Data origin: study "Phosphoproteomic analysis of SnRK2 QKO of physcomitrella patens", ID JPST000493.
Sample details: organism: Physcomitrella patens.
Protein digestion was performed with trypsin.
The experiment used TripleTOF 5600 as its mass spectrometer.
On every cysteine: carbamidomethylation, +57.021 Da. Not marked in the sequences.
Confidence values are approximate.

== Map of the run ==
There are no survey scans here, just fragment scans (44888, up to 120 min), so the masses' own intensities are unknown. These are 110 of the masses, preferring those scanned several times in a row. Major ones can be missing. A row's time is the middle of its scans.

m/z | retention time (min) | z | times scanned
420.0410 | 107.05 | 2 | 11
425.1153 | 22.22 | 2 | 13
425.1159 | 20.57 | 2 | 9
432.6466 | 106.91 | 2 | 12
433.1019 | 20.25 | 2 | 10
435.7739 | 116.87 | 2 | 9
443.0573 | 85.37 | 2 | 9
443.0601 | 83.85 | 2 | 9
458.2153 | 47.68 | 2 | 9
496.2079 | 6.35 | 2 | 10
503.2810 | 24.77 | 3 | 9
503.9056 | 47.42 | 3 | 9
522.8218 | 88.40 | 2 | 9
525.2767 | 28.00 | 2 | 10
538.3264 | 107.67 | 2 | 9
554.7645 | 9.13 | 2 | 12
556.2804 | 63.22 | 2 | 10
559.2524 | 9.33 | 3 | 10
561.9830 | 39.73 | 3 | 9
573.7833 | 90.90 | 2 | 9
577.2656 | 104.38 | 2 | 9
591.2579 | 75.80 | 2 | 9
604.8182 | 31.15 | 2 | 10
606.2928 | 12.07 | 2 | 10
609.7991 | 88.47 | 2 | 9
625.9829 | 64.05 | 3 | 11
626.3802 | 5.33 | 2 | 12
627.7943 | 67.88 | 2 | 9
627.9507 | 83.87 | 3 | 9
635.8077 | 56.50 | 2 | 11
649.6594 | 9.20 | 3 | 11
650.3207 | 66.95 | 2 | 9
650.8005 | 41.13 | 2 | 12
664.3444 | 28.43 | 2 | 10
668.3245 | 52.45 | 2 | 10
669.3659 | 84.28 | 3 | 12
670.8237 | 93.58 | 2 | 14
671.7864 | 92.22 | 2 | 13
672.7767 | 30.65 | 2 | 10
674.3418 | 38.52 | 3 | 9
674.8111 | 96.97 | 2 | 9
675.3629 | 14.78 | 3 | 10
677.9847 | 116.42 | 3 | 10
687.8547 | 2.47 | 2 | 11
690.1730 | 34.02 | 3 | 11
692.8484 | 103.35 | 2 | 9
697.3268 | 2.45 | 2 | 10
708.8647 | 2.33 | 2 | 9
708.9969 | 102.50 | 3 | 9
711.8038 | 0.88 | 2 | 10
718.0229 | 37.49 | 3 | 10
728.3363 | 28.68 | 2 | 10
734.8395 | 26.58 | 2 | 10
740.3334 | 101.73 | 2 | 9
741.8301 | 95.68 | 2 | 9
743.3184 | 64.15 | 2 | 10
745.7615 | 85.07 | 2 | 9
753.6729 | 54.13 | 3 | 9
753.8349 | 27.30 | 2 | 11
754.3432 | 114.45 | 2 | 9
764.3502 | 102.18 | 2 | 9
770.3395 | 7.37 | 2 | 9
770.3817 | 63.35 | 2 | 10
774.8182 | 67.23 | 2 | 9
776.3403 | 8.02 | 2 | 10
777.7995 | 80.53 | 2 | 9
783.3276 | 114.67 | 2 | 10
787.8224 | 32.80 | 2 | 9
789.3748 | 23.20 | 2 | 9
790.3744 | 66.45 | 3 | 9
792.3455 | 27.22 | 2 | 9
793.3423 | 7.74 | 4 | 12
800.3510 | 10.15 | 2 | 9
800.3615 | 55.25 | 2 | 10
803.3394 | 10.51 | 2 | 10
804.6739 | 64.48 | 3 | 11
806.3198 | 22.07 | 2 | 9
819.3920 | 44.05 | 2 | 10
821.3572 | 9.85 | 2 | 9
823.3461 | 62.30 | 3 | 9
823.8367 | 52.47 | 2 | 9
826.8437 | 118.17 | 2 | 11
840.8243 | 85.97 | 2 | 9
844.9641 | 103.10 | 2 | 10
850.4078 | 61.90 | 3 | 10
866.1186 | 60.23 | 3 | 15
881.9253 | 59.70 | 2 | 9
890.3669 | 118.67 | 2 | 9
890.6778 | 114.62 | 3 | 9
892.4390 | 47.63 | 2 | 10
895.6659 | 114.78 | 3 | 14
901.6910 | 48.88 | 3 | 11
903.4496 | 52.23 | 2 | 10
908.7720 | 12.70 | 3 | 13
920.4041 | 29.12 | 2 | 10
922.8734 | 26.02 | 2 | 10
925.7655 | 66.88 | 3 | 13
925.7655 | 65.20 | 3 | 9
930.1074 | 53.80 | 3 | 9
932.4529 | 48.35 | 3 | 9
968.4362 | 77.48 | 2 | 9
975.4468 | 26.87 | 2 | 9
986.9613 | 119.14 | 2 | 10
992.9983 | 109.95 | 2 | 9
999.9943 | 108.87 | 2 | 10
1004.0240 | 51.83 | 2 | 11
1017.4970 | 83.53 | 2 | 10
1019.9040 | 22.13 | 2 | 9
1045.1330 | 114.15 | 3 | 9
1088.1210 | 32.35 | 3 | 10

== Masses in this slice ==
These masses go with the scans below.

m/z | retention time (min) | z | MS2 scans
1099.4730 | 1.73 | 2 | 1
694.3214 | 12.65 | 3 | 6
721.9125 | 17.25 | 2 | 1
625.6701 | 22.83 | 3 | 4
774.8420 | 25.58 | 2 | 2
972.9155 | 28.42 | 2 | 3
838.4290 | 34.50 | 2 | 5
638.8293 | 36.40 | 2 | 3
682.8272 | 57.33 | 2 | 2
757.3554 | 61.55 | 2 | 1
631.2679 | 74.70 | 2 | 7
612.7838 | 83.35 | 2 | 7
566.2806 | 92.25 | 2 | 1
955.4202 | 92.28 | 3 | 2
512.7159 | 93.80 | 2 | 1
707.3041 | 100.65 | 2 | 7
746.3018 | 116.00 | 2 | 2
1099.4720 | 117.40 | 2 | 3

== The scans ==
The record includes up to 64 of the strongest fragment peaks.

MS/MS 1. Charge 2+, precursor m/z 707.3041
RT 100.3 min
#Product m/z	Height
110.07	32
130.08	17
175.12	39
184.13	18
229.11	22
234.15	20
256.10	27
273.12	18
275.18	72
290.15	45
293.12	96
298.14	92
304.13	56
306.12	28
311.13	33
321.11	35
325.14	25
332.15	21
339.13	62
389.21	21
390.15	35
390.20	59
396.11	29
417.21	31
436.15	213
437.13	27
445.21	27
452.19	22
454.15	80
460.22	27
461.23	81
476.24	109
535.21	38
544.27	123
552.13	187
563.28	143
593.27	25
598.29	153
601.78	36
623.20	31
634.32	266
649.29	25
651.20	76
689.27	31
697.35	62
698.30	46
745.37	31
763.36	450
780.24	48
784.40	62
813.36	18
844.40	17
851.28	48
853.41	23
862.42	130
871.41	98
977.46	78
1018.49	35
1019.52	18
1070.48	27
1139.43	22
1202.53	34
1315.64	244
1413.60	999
Annotation: {"275.18": "y3 +GAK", "390.20": "y4 +D", "461.23": "y5 +A", "598.29": "y6 +H", "697.35": "y7 +V", "784.40": "y8 +S", "871.41": "y9 +S", "1018.49": "y10 +F", "396.11": "b3 +LDS[Phospho]", "1139.43": "b10", "130.08": "y1-NH3", "853.41": "y9-H2O", "544.27": "y11-H3PO4^2+", "1202.53": "y12-H3PO4", "601.78": "y12-H3PO4^2+", "298.14": "b3-H3PO4", "445.21": "b4-H3PO4", "698.30": "parent-H2O^2+", "1413.60": "parent", "110.07": "imm(H)"}
ID: LDS[Phospho]FSSVHADGAK (99%)

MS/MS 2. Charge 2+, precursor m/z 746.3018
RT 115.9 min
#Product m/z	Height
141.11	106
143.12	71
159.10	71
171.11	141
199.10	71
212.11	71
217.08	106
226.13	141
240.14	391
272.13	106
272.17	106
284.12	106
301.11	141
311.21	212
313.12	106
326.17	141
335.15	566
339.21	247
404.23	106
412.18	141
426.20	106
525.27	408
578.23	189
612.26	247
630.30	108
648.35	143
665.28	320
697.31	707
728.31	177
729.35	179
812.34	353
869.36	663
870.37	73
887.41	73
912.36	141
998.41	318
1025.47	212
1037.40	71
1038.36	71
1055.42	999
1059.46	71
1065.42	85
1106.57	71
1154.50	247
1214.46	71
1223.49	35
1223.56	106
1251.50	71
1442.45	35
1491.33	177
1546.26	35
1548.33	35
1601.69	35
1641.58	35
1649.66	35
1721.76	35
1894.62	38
Annotation: {"335.15": "y2 +CR", "578.23": "y4 +QD", "665.28": "y5 +S", "812.34": "y6 +F", "869.36": "y7 +G", "998.41": "y8 +E", "1055.42": "y9 +G", "1154.50": "y10 +V", "171.11": "b2 +VA", "1037.40": "y9-H2O", "1223.49": "y11-H3PO4", "612.26": "y11-H3PO4^2+", "240.14": "b3-H3PO4", "339.21": "b4-H3PO4", "525.27": "b6-H3PO4", "729.35": "b8-H3PO4", "1059.46": "b11-H3PO4", "143.12": "a2", "697.31": "parent-H3PO4^2+"}
ID: VAS[Phospho]VGEGFSQDCR (99%)

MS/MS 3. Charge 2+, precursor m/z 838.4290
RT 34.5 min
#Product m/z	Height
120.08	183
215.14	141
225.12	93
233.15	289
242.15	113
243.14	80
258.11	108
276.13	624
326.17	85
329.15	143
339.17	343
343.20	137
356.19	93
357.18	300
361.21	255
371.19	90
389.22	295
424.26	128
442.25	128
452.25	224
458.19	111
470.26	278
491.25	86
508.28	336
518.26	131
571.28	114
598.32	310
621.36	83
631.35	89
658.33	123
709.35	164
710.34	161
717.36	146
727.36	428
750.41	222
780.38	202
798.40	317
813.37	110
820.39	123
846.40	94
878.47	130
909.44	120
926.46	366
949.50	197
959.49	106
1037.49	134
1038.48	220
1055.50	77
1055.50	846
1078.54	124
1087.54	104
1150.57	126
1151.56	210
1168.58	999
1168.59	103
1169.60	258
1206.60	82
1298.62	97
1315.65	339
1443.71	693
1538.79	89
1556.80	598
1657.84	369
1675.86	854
Annotation: {"233.15": "y2 +LT", "361.21": "y3 +Q", "508.28": "y4 +F", "621.36": "y5 +I", "750.41": "y6 +E", "878.47": "y7 +Q", "949.50": "y8 +A", "1078.54": "y9 +E", "1206.60": "y10 +Q", "243.14": "b2 +EI", "357.18": "b3 +N", "470.26": "b4 +L", "598.32": "b5 +Q", "727.36": "b6 +E", "798.40": "b7 +A", "926.46": "b8 +Q", "1055.50": "b9 +E", "1168.58": "b10 +I", "1315.65": "b11 +F", "1443.71": "b12 +Q", "1556.80": "b13 +L", "343.20": "y3-H2O", "491.25": "y4-NH3", "225.12": "b2-H2O", "339.17": "b3-H2O", "452.25": "b4-H2O", "709.35": "b6-H2O", "710.34": "b6-NH3", "780.38": "b7-H2O", "909.44": "b8-NH3", "1037.49": "b9-H2O", "1038.48": "b9-NH3", "1150.57": "b10-H2O", "1151.56": "b10-NH3", "1298.62": "b11-NH3", "1538.79": "b13-H2O", "215.14": "a2", "1675.86": "parent", "242.15": "int. LQ", "258.11": "int. QE", "276.13": "int. FQ", "329.15": "int. QEA", "356.19": "int. NLQ", "371.19": "int. LQE", "389.22": "int. IFQ", "458.19": "int. EAQE", "518.26": "int. QEIF", "120.08": "imm(F)", "1169.60": "b10 isotope"}
ID: EINLQEAQEIFQLT (99%)

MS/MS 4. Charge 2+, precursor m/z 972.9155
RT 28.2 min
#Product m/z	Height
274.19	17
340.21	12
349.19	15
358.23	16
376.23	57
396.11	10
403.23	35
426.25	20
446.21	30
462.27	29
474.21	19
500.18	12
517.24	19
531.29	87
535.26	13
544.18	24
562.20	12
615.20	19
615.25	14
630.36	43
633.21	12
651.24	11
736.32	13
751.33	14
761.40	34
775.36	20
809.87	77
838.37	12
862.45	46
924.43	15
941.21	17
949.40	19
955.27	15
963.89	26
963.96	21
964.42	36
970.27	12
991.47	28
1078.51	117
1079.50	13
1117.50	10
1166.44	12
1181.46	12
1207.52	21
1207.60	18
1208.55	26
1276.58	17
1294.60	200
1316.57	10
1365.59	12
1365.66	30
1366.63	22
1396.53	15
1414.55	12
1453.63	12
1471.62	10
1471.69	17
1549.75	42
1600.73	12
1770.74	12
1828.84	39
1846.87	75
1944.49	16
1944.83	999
Annotation: {"274.19": "y2 +VR", "403.23": "y3 +E", "531.29": "y4 +Q", "630.36": "y5 +V", "761.40": "y6 +M", "862.45": "y7 +T", "991.47": "y8 +E", "1078.51": "y9 +S", "1294.60": "y11 +SE", "1549.75": "y14 +PSA", "775.36": "y14^2+", "396.11": "b3 +EVS[Phospho]", "651.24": "b6 +PSA", "1414.55": "b13", "1770.74": "b16 +QEV", "1276.58": "y11-H2O", "809.87": "y15-H3PO4^2+", "562.20": "b5-H2O", "1166.44": "b11-H2O", "1316.57": "b13-H3PO4", "1396.53": "b13-H2O", "963.89": "parent-H2O^2+", "964.42": "parent-NH3^2+", "1944.83": "parent"}
ID: EVS[Phospho]PSASESETMVQEVR (99%)

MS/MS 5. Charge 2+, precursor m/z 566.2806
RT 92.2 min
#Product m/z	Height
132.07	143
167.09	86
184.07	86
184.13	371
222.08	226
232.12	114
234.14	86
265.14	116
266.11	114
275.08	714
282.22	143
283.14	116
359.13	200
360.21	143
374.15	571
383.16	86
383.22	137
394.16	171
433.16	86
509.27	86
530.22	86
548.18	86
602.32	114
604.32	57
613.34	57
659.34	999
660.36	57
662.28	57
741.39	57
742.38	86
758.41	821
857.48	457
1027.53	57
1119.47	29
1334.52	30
Annotation: {"360.21": "y3 +ANR", "602.32": "y5 +IE", "659.34": "y6 +G", "758.41": "y7 +V", "857.48": "y8 +V", "509.27": "y9^2+ +C", "275.08": "b2 +NC", "374.15": "b3 +V", "741.39": "y7-NH3"}
ID: NCVVGIEANR (99%)

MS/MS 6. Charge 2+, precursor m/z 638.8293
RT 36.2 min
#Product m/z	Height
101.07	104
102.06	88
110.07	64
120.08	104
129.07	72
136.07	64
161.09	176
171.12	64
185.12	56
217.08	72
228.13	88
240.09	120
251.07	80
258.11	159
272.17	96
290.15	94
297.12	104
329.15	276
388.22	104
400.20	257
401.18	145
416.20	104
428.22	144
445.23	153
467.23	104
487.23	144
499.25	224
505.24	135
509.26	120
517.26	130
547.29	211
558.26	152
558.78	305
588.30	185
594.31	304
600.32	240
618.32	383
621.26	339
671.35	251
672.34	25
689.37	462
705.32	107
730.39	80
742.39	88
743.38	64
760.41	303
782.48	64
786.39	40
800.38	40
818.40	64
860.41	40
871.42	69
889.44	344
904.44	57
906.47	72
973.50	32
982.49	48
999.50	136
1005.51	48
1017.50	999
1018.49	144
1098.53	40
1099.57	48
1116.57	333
Annotation: {"161.09": "y2 +AA", "388.22": "y4 +QV", "517.26": "y5 +E", "588.30": "y6 +A", "1005.51": "y10", "547.29": "b5", "618.32": "b6 +A", "689.37": "b7 +A", "760.41": "b8 +A", "889.44": "b9 +E", "1017.50": "b10 +Q", "1116.57": "b11 +V", "499.25": "y5-H2O", "860.41": "y9-NH3", "600.32": "b6-H2O", "671.35": "b7-H2O", "672.34": "b7-NH3", "742.39": "b8-H2O", "743.38": "b8-NH3", "871.42": "b9-H2O", "999.50": "b10-H2O", "258.11": "int. EQ", "290.15": "int. FAA", "101.07": "imm(Q)", "120.08": "imm(F)"}
ID: LASQFAAAEQVAA (99%)

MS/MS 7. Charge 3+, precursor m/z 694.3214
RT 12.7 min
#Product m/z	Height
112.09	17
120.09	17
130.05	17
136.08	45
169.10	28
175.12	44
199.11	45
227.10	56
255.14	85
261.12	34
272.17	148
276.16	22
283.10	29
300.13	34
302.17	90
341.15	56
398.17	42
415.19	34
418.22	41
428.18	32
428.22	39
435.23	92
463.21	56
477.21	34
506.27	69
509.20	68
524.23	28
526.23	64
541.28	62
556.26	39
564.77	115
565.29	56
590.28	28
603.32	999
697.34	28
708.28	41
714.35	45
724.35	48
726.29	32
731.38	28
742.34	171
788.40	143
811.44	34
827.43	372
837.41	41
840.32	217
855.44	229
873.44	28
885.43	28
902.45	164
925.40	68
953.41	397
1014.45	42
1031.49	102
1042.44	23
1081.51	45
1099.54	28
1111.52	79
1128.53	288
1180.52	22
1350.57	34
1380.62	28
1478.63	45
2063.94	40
Annotation: {"175.12": "y1 +R", "272.17": "y2 +P", "435.23": "y3 +Y", "506.27": "y4 +A", "603.32": "y5 +P", "302.17": "y5^2+", "731.38": "y6 +Q", "788.40": "y7 +G", "902.45": "y8 +N", "1031.49": "y9 +E", "1128.53": "y10 +P", "564.77": "y10^2+", "726.29": "b6", "840.32": "b7 +N", "953.41": "b8 +L", "477.21": "b8^2+", "1350.57": "b12", "1478.63": "b13 +Q", "255.14": "y2-NH3", "418.22": "y3-NH3", "714.35": "y6-NH3", "885.43": "y8-NH3", "1014.45": "y9-NH3", "1111.52": "y10-NH3", "556.26": "y10-NH3^2+", "541.28": "b5-H3PO4", "708.28": "b6-H2O", "742.34": "b7-H3PO4", "855.44": "b8-H3PO4", "428.22": "b8-H3PO4^2+", "1081.51": "b10-H3PO4", "1380.62": "b13-H3PO4", "169.10": "int. PA", "199.11": "int. PE-CO", "227.10": "int. PE", "341.15": "int. PEN", "398.17": "int. PENG", "526.23": "int. PENGQ", "136.08": "imm(Y)"}
ID: S[Phospho]DSRLSNLPENGQPAYPR (55%); else SDS[Phospho]RLSNLPENGQPAYPR (40%)
Same sequence; the site is what is uncertain.

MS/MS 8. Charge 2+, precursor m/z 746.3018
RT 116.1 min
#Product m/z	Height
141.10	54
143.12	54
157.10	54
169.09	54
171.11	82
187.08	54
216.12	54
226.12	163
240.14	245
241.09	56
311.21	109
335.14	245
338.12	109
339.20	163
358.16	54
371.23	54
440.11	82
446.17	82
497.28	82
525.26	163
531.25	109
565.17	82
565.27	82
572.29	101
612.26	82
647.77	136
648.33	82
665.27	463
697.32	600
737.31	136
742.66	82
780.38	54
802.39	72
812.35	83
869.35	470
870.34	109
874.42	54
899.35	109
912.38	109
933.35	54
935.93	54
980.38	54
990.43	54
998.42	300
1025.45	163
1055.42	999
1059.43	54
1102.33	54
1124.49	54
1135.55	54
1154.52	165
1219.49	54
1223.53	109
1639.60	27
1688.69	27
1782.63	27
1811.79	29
Same precursor as scan 2 and at about the same time. The peaks in common include scan 2's b2, y2, y5, y6, y7, y8, y9 and y10.
Annotation: {"335.14": "y2 +CR", "665.27": "y5 +SQD", "812.35": "y6 +F", "869.35": "y7 +G", "998.42": "y8 +E", "1055.42": "y9 +G", "1154.52": "y10 +V", "171.11": "b2 +VA", "338.12": "b3 +S[Phospho]", "980.38": "y8-H2O", "1223.53": "y11-H3PO4", "612.26": "y11-H3PO4^2+", "647.77": "y12-H3PO4^2+", "240.14": "b3-H3PO4", "339.20": "b4-H3PO4", "525.26": "b6-H3PO4", "1219.49": "b12-H3PO4", "143.12": "a2", "697.32": "parent-H3PO4^2+", "737.31": "parent-H2O^2+", "157.10": "int. VG"}
ID: VAS[Phospho]VGEGFSQDCR (99%)

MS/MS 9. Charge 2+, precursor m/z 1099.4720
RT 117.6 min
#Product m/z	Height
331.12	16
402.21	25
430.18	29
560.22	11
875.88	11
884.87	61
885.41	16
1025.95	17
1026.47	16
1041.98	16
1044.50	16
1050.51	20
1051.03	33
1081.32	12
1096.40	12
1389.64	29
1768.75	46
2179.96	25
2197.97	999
Annotation: {"1389.64": "y13", "1768.75": "y16 +PTT[Phospho]", "884.87": "y16^2+", "331.12": "b3 +SEN", "1025.95": "b19^2+", "875.88": "y16-H2O^2+"}
ID: SENVPTT[Phospho]PTPDAESETSKVE (45%); else SENVPT[Phospho]TPTPDAESETSKVE (5%)
Same sequence; the site is what is uncertain.

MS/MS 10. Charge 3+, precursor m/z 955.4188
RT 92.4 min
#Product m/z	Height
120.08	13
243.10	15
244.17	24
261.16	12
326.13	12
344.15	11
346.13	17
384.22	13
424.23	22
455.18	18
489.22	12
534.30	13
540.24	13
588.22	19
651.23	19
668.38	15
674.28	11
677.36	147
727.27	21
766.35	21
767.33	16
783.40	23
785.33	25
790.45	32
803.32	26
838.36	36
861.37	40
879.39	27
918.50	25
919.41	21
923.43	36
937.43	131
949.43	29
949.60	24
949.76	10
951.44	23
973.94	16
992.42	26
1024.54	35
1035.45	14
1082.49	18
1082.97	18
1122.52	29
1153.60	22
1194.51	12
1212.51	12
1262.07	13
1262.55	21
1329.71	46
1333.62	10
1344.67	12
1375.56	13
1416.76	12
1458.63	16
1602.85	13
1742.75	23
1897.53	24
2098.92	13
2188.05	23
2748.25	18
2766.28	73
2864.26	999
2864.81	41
Annotation: {"244.17": "y2 +PK", "766.35": "y7", "1122.52": "y10 +IQD", "1082.49": "y18^2+", "243.10": "b2 +[Acetyl]-AE", "344.15": "b3 +T", "588.22": "b5 +ED", "838.36": "b7 +LH", "951.44": "b8 +L", "1212.51": "b10 +TC", "1375.56": "b11 +Y", "1742.75": "b14 +THE", "992.42": "b16^2+ +IQ", "2098.92": "b17 +D", "384.22": "y4-H3PO4", "668.38": "y7-H3PO4", "783.40": "y8-H3PO4", "1024.54": "y10-H3PO4", "1153.60": "y11-H3PO4", "326.13": "b3-H2O", "455.18": "b4-H2O", "1194.51": "b10-H2O", "1458.63": "b12-H2O", "919.41": "b15-H2O^2+", "1262.07": "b22-H3PO4^2+", "949.43": "parent-H2O^3+", "949.76": "parent-NH3^3+", "2864.26": "parent", "346.13": "int. TED"}
ID: [Acetyl]-AETEDLHLTCYTHEIQDGLNAS[Phospho]PK (99%)

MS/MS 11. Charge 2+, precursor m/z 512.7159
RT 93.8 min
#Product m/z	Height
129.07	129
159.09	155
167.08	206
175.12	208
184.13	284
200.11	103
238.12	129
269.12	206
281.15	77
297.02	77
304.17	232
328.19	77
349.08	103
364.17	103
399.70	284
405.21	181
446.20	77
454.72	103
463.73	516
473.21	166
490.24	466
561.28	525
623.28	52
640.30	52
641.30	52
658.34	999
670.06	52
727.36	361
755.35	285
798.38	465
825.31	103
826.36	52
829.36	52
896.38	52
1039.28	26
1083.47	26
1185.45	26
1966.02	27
Annotation: {"175.12": "y1 +R", "304.17": "y2 +E", "490.24": "y3 +W", "561.28": "y4 +A", "281.15": "y4^2+", "658.34": "y5 +P", "825.31": "y6 +S[Phospho]", "896.38": "y7 +A", "129.07": "b2 +GA", "473.21": "y3-NH3", "641.30": "y5-NH3", "727.36": "y6-H3PO4", "798.38": "y7-H3PO4", "399.70": "y7-H3PO4^2+", "269.12": "b4-H3PO4", "623.28": "b7-H3PO4", "463.73": "parent-H3PO4^2+", "159.09": "imm(W)"}
ID: GAAS[Phospho]PAWER (99%)

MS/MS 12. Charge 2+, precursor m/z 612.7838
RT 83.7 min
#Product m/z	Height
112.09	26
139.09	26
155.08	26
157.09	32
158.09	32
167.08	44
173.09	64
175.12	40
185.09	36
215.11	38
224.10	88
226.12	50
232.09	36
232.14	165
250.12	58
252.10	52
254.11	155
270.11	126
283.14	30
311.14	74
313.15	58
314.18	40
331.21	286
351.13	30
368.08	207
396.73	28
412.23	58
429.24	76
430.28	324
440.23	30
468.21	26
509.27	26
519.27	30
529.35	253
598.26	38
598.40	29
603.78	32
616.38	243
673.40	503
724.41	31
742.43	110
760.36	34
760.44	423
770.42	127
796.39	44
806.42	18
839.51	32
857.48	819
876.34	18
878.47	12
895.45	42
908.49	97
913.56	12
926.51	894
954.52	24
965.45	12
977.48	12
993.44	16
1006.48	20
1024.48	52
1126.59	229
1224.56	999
Annotation: {"175.12": "y1 +R", "232.14": "y2 +G", "331.21": "y3 +V", "430.28": "y4 +V", "529.35": "y5 +V", "616.38": "y6 +S", "673.40": "y7 +G", "760.44": "y8 +S", "857.48": "y9 +P", "429.24": "y9^2+", "1024.48": "y10 +S[Phospho]", "368.08": "b3 +AES[Phospho]", "993.44": "b10", "215.11": "y2-NH3", "314.18": "y3-NH3", "742.43": "y8-H2O", "926.51": "y10-H3PO4", "1006.48": "y10-H2O", "270.11": "b3-H3PO4", "598.26": "b7-H3PO4", "796.39": "b9-H3PO4", "876.34": "b9-H2O", "895.45": "b10-H3PO4", "173.09": "a2", "603.78": "parent-H2O^2+", "1224.56": "parent", "185.09": "int. PS"}
ID: AES[Phospho]PSGSVVVGR (99%)

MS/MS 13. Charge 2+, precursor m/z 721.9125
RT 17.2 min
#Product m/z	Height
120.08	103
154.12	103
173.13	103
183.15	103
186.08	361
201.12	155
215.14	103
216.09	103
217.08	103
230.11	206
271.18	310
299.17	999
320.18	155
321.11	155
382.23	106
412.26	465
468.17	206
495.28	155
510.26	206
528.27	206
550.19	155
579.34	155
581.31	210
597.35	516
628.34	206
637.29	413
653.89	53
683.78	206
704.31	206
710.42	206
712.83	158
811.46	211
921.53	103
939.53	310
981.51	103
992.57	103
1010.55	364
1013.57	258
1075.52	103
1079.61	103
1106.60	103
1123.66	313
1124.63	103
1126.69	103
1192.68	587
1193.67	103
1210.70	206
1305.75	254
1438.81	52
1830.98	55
Annotation: {"320.18": "y3 +SLT", "186.08": "b2 +NA", "299.17": "b3 +L", "412.26": "b4 +L", "597.35": "b7 +GGA", "710.42": "b8 +L", "811.46": "b9 +T", "939.53": "b11 +GA", "1010.55": "b12 +A", "1123.66": "b13 +L", "215.14": "y2-H2O", "1013.57": "y12-H2O", "579.34": "b7-H2O", "921.53": "b11-H2O", "992.57": "b12-H2O", "1106.60": "b13-NH3", "1192.68": "b14-H2O", "1193.67": "b14-NH3", "1305.75": "b15-H2O", "271.18": "a3", "201.12": "int. LS", "230.11": "int. TGA"}
ID: NALLGGALTGAALSLT (99%)

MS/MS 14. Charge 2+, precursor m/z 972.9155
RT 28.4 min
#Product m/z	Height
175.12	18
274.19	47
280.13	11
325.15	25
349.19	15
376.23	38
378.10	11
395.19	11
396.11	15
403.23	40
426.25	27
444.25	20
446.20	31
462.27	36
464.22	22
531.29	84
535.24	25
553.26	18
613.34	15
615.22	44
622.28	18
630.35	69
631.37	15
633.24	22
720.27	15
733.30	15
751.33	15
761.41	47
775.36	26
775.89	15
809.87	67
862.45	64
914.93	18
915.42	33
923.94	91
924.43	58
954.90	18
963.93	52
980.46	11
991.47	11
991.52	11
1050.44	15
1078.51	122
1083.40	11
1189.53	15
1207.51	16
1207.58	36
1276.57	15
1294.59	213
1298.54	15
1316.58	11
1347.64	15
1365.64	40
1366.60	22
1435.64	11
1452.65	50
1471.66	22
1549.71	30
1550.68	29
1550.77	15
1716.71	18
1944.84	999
The same precursor as scan 4 and at about the same time. Shared peaks include that scan's y4, y5, y6, y7, y9, y11, y14 and y14^2+.
Annotation: {"175.12": "y1 +R", "274.19": "y2 +V", "403.23": "y3 +E", "531.29": "y4 +Q", "630.35": "y5 +V", "761.41": "y6 +M", "862.45": "y7 +T", "1078.51": "y9 +SE", "1207.58": "y10 +E", "1294.59": "y11 +S", "1365.64": "y12 +A", "1452.65": "y13 +S", "1549.71": "y14 +P", "775.36": "y14^2+", "1716.71": "y15 +S[Phospho]", "396.11": "b3 +EVS[Phospho]", "1083.40": "b10", "613.34": "y5-NH3", "1276.57": "y11-H2O", "1347.64": "y12-H2O", "1435.64": "y13-NH3", "809.87": "y15-H3PO4^2+", "378.10": "b3-H2O", "395.19": "b4-H3PO4", "553.26": "b6-H3PO4", "633.24": "b6-H2O", "720.27": "b7-H2O", "1316.58": "b13-H3PO4", "923.94": "parent-H3PO4^2+"}
ID: EVS[Phospho]PSASESETMVQEVR (99%)

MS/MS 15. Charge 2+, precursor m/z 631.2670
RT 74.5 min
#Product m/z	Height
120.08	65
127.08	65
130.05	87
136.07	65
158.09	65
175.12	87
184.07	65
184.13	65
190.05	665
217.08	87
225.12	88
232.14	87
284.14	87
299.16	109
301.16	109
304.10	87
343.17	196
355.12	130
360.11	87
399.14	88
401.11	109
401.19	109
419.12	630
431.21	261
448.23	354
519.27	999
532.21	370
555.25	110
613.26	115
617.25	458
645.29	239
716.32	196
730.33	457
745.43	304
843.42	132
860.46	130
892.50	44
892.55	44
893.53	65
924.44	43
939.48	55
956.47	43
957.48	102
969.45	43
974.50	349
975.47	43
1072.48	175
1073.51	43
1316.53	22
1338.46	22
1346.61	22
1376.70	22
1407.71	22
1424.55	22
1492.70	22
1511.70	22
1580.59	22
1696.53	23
Annotation: {"175.12": "y1 +R", "232.14": "y2 +G", "399.14": "y3 +S[Phospho]", "617.25": "y5 +AF", "730.33": "y6 +L", "843.42": "y7 +L", "1072.48": "y9 +ND", "190.05": "b1 +[Acetyl]-M[Oxidation]", "304.10": "b2 +N", "419.12": "b3 +D", "532.21": "b4 +L", "645.29": "b5 +L", "716.32": "b6 +A", "158.09": "y1-NH3", "301.16": "y3-H3PO4", "448.23": "y4-H3PO4", "519.27": "y5-H3PO4", "745.43": "y7-H3PO4", "860.46": "y8-H3PO4", "974.50": "y9-H3PO4", "355.12": "b3-CH4SO", "401.11": "b3-H2O"}
ID: [Acetyl]-M[Oxidation]NDLLAFS[Phospho]GR (99%)

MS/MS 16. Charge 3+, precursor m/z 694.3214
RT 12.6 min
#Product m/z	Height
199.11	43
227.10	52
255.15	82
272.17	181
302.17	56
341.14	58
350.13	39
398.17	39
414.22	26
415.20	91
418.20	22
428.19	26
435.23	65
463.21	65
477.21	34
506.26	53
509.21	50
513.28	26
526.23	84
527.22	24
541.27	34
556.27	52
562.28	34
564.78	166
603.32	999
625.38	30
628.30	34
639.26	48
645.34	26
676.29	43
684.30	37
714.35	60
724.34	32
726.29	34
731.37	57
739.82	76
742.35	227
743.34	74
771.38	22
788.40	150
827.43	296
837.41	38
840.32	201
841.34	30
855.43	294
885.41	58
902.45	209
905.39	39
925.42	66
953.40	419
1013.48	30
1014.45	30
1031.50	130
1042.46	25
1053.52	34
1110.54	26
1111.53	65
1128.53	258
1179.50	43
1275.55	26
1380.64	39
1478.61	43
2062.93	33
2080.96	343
Annotation: {"272.17": "y2 +PR", "435.23": "y3 +Y", "506.26": "y4 +A", "603.32": "y5 +P", "302.17": "y5^2+", "731.37": "y6 +Q", "788.40": "y7 +G", "902.45": "y8 +N", "1031.50": "y9 +E", "1128.53": "y10 +P", "564.78": "y10^2+", "639.26": "b5", "726.29": "b6 +S", "840.32": "b7 +N", "953.40": "b8 +L", "477.21": "b8^2+", "1179.50": "b10 +PE", "1478.61": "b13 +NGQ", "739.82": "b13^2+", "905.39": "b16^2+ +PAY", "255.15": "y2-NH3", "418.20": "y3-NH3", "714.35": "y6-NH3", "771.38": "y7-NH3", "885.41": "y8-NH3", "1013.48": "y9-H2O", "1014.45": "y9-NH3", "1110.54": "y10-H2O", "1111.53": "y10-NH3", "556.27": "y10-NH3^2+", "428.19": "b4-H3PO4", "541.27": "b5-H3PO4", "628.30": "b6-H3PO4", "742.35": "b7-H3PO4", "855.43": "b8-H3PO4", "1275.55": "b11-H2O", "1380.64": "b13-H3PO4", "925.42": "a8", "199.11": "int. PE-CO", "227.10": "int. PE", "341.14": "int. PEN", "526.23": "int. PENGQ"}
ID: SDS[Phospho]RLSNLPENGQPAYPR (50%); else S[Phospho]DSRLSNLPENGQPAYPR (50%)
Same sequence; the site is what is uncertain.

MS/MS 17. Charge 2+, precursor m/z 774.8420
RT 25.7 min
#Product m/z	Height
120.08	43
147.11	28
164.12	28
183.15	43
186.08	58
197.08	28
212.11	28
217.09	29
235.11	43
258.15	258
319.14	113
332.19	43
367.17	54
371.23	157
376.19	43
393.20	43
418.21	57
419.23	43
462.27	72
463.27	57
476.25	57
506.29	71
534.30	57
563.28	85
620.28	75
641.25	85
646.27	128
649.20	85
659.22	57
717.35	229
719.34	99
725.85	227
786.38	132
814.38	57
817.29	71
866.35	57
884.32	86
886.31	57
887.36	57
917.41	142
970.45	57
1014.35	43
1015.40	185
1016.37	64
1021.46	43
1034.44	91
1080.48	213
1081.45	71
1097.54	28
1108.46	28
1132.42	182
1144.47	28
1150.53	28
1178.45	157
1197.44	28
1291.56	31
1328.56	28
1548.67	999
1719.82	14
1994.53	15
Annotation: {"147.11": "y1 +K", "419.23": "y4 +SQG", "476.25": "y5 +G", "563.28": "y6 +S", "717.35": "y8 +PG", "1015.40": "y10 +MS[Phospho]", "1178.45": "y11 +Y", "1291.56": "y12 +L", "646.27": "y12^2+", "258.15": "b3 +SGI", "371.23": "b4 +L", "534.30": "b5 +Y", "786.38": "y9-H3PO4", "866.35": "y9-H2O", "917.41": "y10-H3PO4", "1080.48": "y11-H3PO4", "506.29": "a5", "725.85": "parent-H3PO4^2+", "1548.67": "parent"}
ID: SGILYMS[Phospho]PGSGSQGK (99%)

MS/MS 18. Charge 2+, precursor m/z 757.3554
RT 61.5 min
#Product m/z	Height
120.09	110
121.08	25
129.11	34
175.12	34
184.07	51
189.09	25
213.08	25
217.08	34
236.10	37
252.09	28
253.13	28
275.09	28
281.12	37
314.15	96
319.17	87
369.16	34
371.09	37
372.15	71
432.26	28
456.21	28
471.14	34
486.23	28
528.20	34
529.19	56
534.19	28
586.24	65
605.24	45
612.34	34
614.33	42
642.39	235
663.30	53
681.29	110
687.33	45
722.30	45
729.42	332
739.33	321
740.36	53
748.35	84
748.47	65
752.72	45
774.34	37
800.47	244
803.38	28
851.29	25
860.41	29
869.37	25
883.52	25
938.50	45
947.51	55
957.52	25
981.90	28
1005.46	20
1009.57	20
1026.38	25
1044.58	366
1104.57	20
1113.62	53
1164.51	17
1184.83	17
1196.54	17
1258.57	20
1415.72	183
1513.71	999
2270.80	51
Annotation: {"319.17": "y3 +GSR", "432.26": "y4 +L", "642.39": "y6 +PL", "729.42": "y7 +S", "800.47": "y8 +A", "1044.58": "y10 +PF", "189.09": "b2 +TS", "1113.62": "y11-H3PO4", "614.33": "y12-H3PO4^2+", "372.15": "b4-H3PO4", "774.34": "b8-H3PO4", "748.35": "parent-H2O^2+", "1513.71": "parent"}
ID: TSNS[Phospho]PFASPLLGSR (99%)

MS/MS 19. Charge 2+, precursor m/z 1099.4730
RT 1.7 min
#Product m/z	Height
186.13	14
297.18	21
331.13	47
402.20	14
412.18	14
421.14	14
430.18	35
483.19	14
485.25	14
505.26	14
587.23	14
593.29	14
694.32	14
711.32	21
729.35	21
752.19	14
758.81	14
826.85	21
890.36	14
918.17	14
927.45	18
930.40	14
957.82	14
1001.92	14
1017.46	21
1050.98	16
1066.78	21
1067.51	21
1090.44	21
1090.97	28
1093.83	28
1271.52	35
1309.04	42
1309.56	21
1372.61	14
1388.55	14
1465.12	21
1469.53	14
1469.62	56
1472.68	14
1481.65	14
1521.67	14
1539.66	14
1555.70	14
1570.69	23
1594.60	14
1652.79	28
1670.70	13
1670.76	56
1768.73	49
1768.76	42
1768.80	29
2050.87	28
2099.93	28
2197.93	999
Annotation: {"1271.52": "y11", "1469.62": "y13 +PT", "1570.69": "y14 +T", "1768.76": "y16 +PT", "331.13": "b3 +SEN", "729.35": "b7", "927.45": "b9 +PT", "1555.70": "b15", "2050.87": "b19", "1472.68": "y14-H3PO4", "1670.76": "y16-H3PO4", "412.18": "b4-H2O", "1017.46": "b19-NH3^2+", "1090.97": "parent-NH3^2+"}
ID: SENVPTTPTPDAESETS[Phospho]KVE (55%); else SENVPTTPTPDAESET[Phospho]SKVE (20%); else SENVPTTPTPDAES[Phospho]ETSKVE (10%)
Same sequence; the site is what is uncertain.

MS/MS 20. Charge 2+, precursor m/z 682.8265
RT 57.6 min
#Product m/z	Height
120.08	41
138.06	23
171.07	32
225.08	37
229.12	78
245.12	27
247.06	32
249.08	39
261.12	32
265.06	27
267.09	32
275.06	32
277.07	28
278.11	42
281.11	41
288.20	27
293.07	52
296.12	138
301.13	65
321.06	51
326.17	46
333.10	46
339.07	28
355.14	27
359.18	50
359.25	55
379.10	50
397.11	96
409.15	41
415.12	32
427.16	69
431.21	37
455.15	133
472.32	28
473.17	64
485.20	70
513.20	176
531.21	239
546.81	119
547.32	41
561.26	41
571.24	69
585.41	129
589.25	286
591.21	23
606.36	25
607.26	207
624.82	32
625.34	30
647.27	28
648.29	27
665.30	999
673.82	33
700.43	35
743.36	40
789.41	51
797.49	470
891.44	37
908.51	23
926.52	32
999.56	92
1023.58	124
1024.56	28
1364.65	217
Annotation: {"288.20": "y2 +LR", "359.25": "y3 +A", "472.32": "y4 +I", "585.41": "y5 +L", "700.43": "y6 +D", "797.49": "y7 +P", "926.52": "y8 +E", "1023.58": "y9 +P", "908.51": "y8-H2O", "546.81": "y10-H3PO4^2+", "673.82": "parent-H2O^2+", "1364.65": "parent"}
ID: SSS[Phospho]PEPDLIALR (90%)

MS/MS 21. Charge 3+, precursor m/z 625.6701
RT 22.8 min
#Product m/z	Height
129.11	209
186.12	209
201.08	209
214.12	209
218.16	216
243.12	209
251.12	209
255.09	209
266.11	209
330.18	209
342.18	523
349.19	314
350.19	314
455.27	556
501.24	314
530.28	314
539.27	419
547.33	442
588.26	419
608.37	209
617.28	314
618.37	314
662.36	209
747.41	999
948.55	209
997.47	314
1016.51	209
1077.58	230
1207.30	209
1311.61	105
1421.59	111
Annotation: {"349.19": "y3 +MAK", "547.33": "y5 +VV", "618.37": "y6 +A", "747.41": "y7 +E", "214.12": "b2 +VN", "342.18": "b3 +Q", "455.27": "b4 +I", "530.28": "y10-NH3^2+", "186.12": "a2"}
ID: VNQIGSVTESIEAVVMAK (90%)

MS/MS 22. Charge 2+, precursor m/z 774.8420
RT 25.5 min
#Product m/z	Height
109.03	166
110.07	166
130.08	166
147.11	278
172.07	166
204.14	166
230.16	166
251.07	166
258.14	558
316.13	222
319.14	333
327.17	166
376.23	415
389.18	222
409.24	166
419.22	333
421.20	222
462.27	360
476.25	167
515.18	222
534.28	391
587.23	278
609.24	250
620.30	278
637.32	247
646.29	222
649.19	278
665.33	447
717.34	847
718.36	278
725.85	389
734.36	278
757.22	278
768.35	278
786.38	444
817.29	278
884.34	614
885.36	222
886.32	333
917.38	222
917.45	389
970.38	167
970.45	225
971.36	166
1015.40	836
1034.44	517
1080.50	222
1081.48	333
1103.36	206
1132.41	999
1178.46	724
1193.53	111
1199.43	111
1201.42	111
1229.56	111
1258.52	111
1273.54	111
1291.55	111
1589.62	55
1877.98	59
The same precursor as scan 17 and at about the same time. Shared peaks include that scan's b3, y4, y5, y8, y10, y11 and y12.
Annotation: {"419.22": "y4", "476.25": "y5 +G", "620.30": "y7 +GS", "717.34": "y8 +P", "884.34": "y9 +S[Phospho]", "1015.40": "y10 +M", "1178.46": "y11 +Y", "1291.55": "y12 +L", "258.14": "b3 +SGI", "534.28": "b5 +LY", "665.33": "b6 +M", "786.38": "y9-H3PO4", "1273.54": "y12-H2O", "734.36": "b7-H3PO4", "725.85": "parent-H3PO4^2+"}
ID: SGILYMS[Phospho]PGSGSQGK (99%)

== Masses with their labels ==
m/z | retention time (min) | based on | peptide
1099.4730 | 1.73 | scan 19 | SENVPTTPTPDAESETS[Phospho]KVE (site uncertain)
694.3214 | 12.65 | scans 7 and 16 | S[Phospho]DSRLSNLPENGQPAYPR (site uncertain)
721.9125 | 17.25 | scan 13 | NALLGGALTGAALSLT
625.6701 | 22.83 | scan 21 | VNQIGSVTESIEAVVMAK
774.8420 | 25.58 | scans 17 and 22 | SGILYMS[Phospho]PGSGSQGK
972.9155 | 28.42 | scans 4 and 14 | EVS[Phospho]PSASESETMVQEVR
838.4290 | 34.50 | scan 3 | EINLQEAQEIFQLT
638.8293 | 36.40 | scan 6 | LASQFAAAEQVAA
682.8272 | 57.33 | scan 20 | SSS[Phospho]PEPDLIALR
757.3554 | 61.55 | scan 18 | TSNS[Phospho]PFASPLLGSR
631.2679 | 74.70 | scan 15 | [Acetyl]-M[Oxidation]NDLLAFS[Phospho]GR
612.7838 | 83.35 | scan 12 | AES[Phospho]PSGSVVVGR
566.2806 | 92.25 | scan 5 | NCVVGIEANR
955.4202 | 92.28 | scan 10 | [Acetyl]-AETEDLHLTCYTHEIQDGLNAS[Phospho]PK
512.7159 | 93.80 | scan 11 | GAAS[Phospho]PAWER
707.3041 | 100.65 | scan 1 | LDS[Phospho]FSSVHADGAK
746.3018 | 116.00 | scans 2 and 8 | VAS[Phospho]VGEGFSQDCR
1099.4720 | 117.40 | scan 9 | SENVPTT[Phospho]PTPDAESETSKVE (only a guess)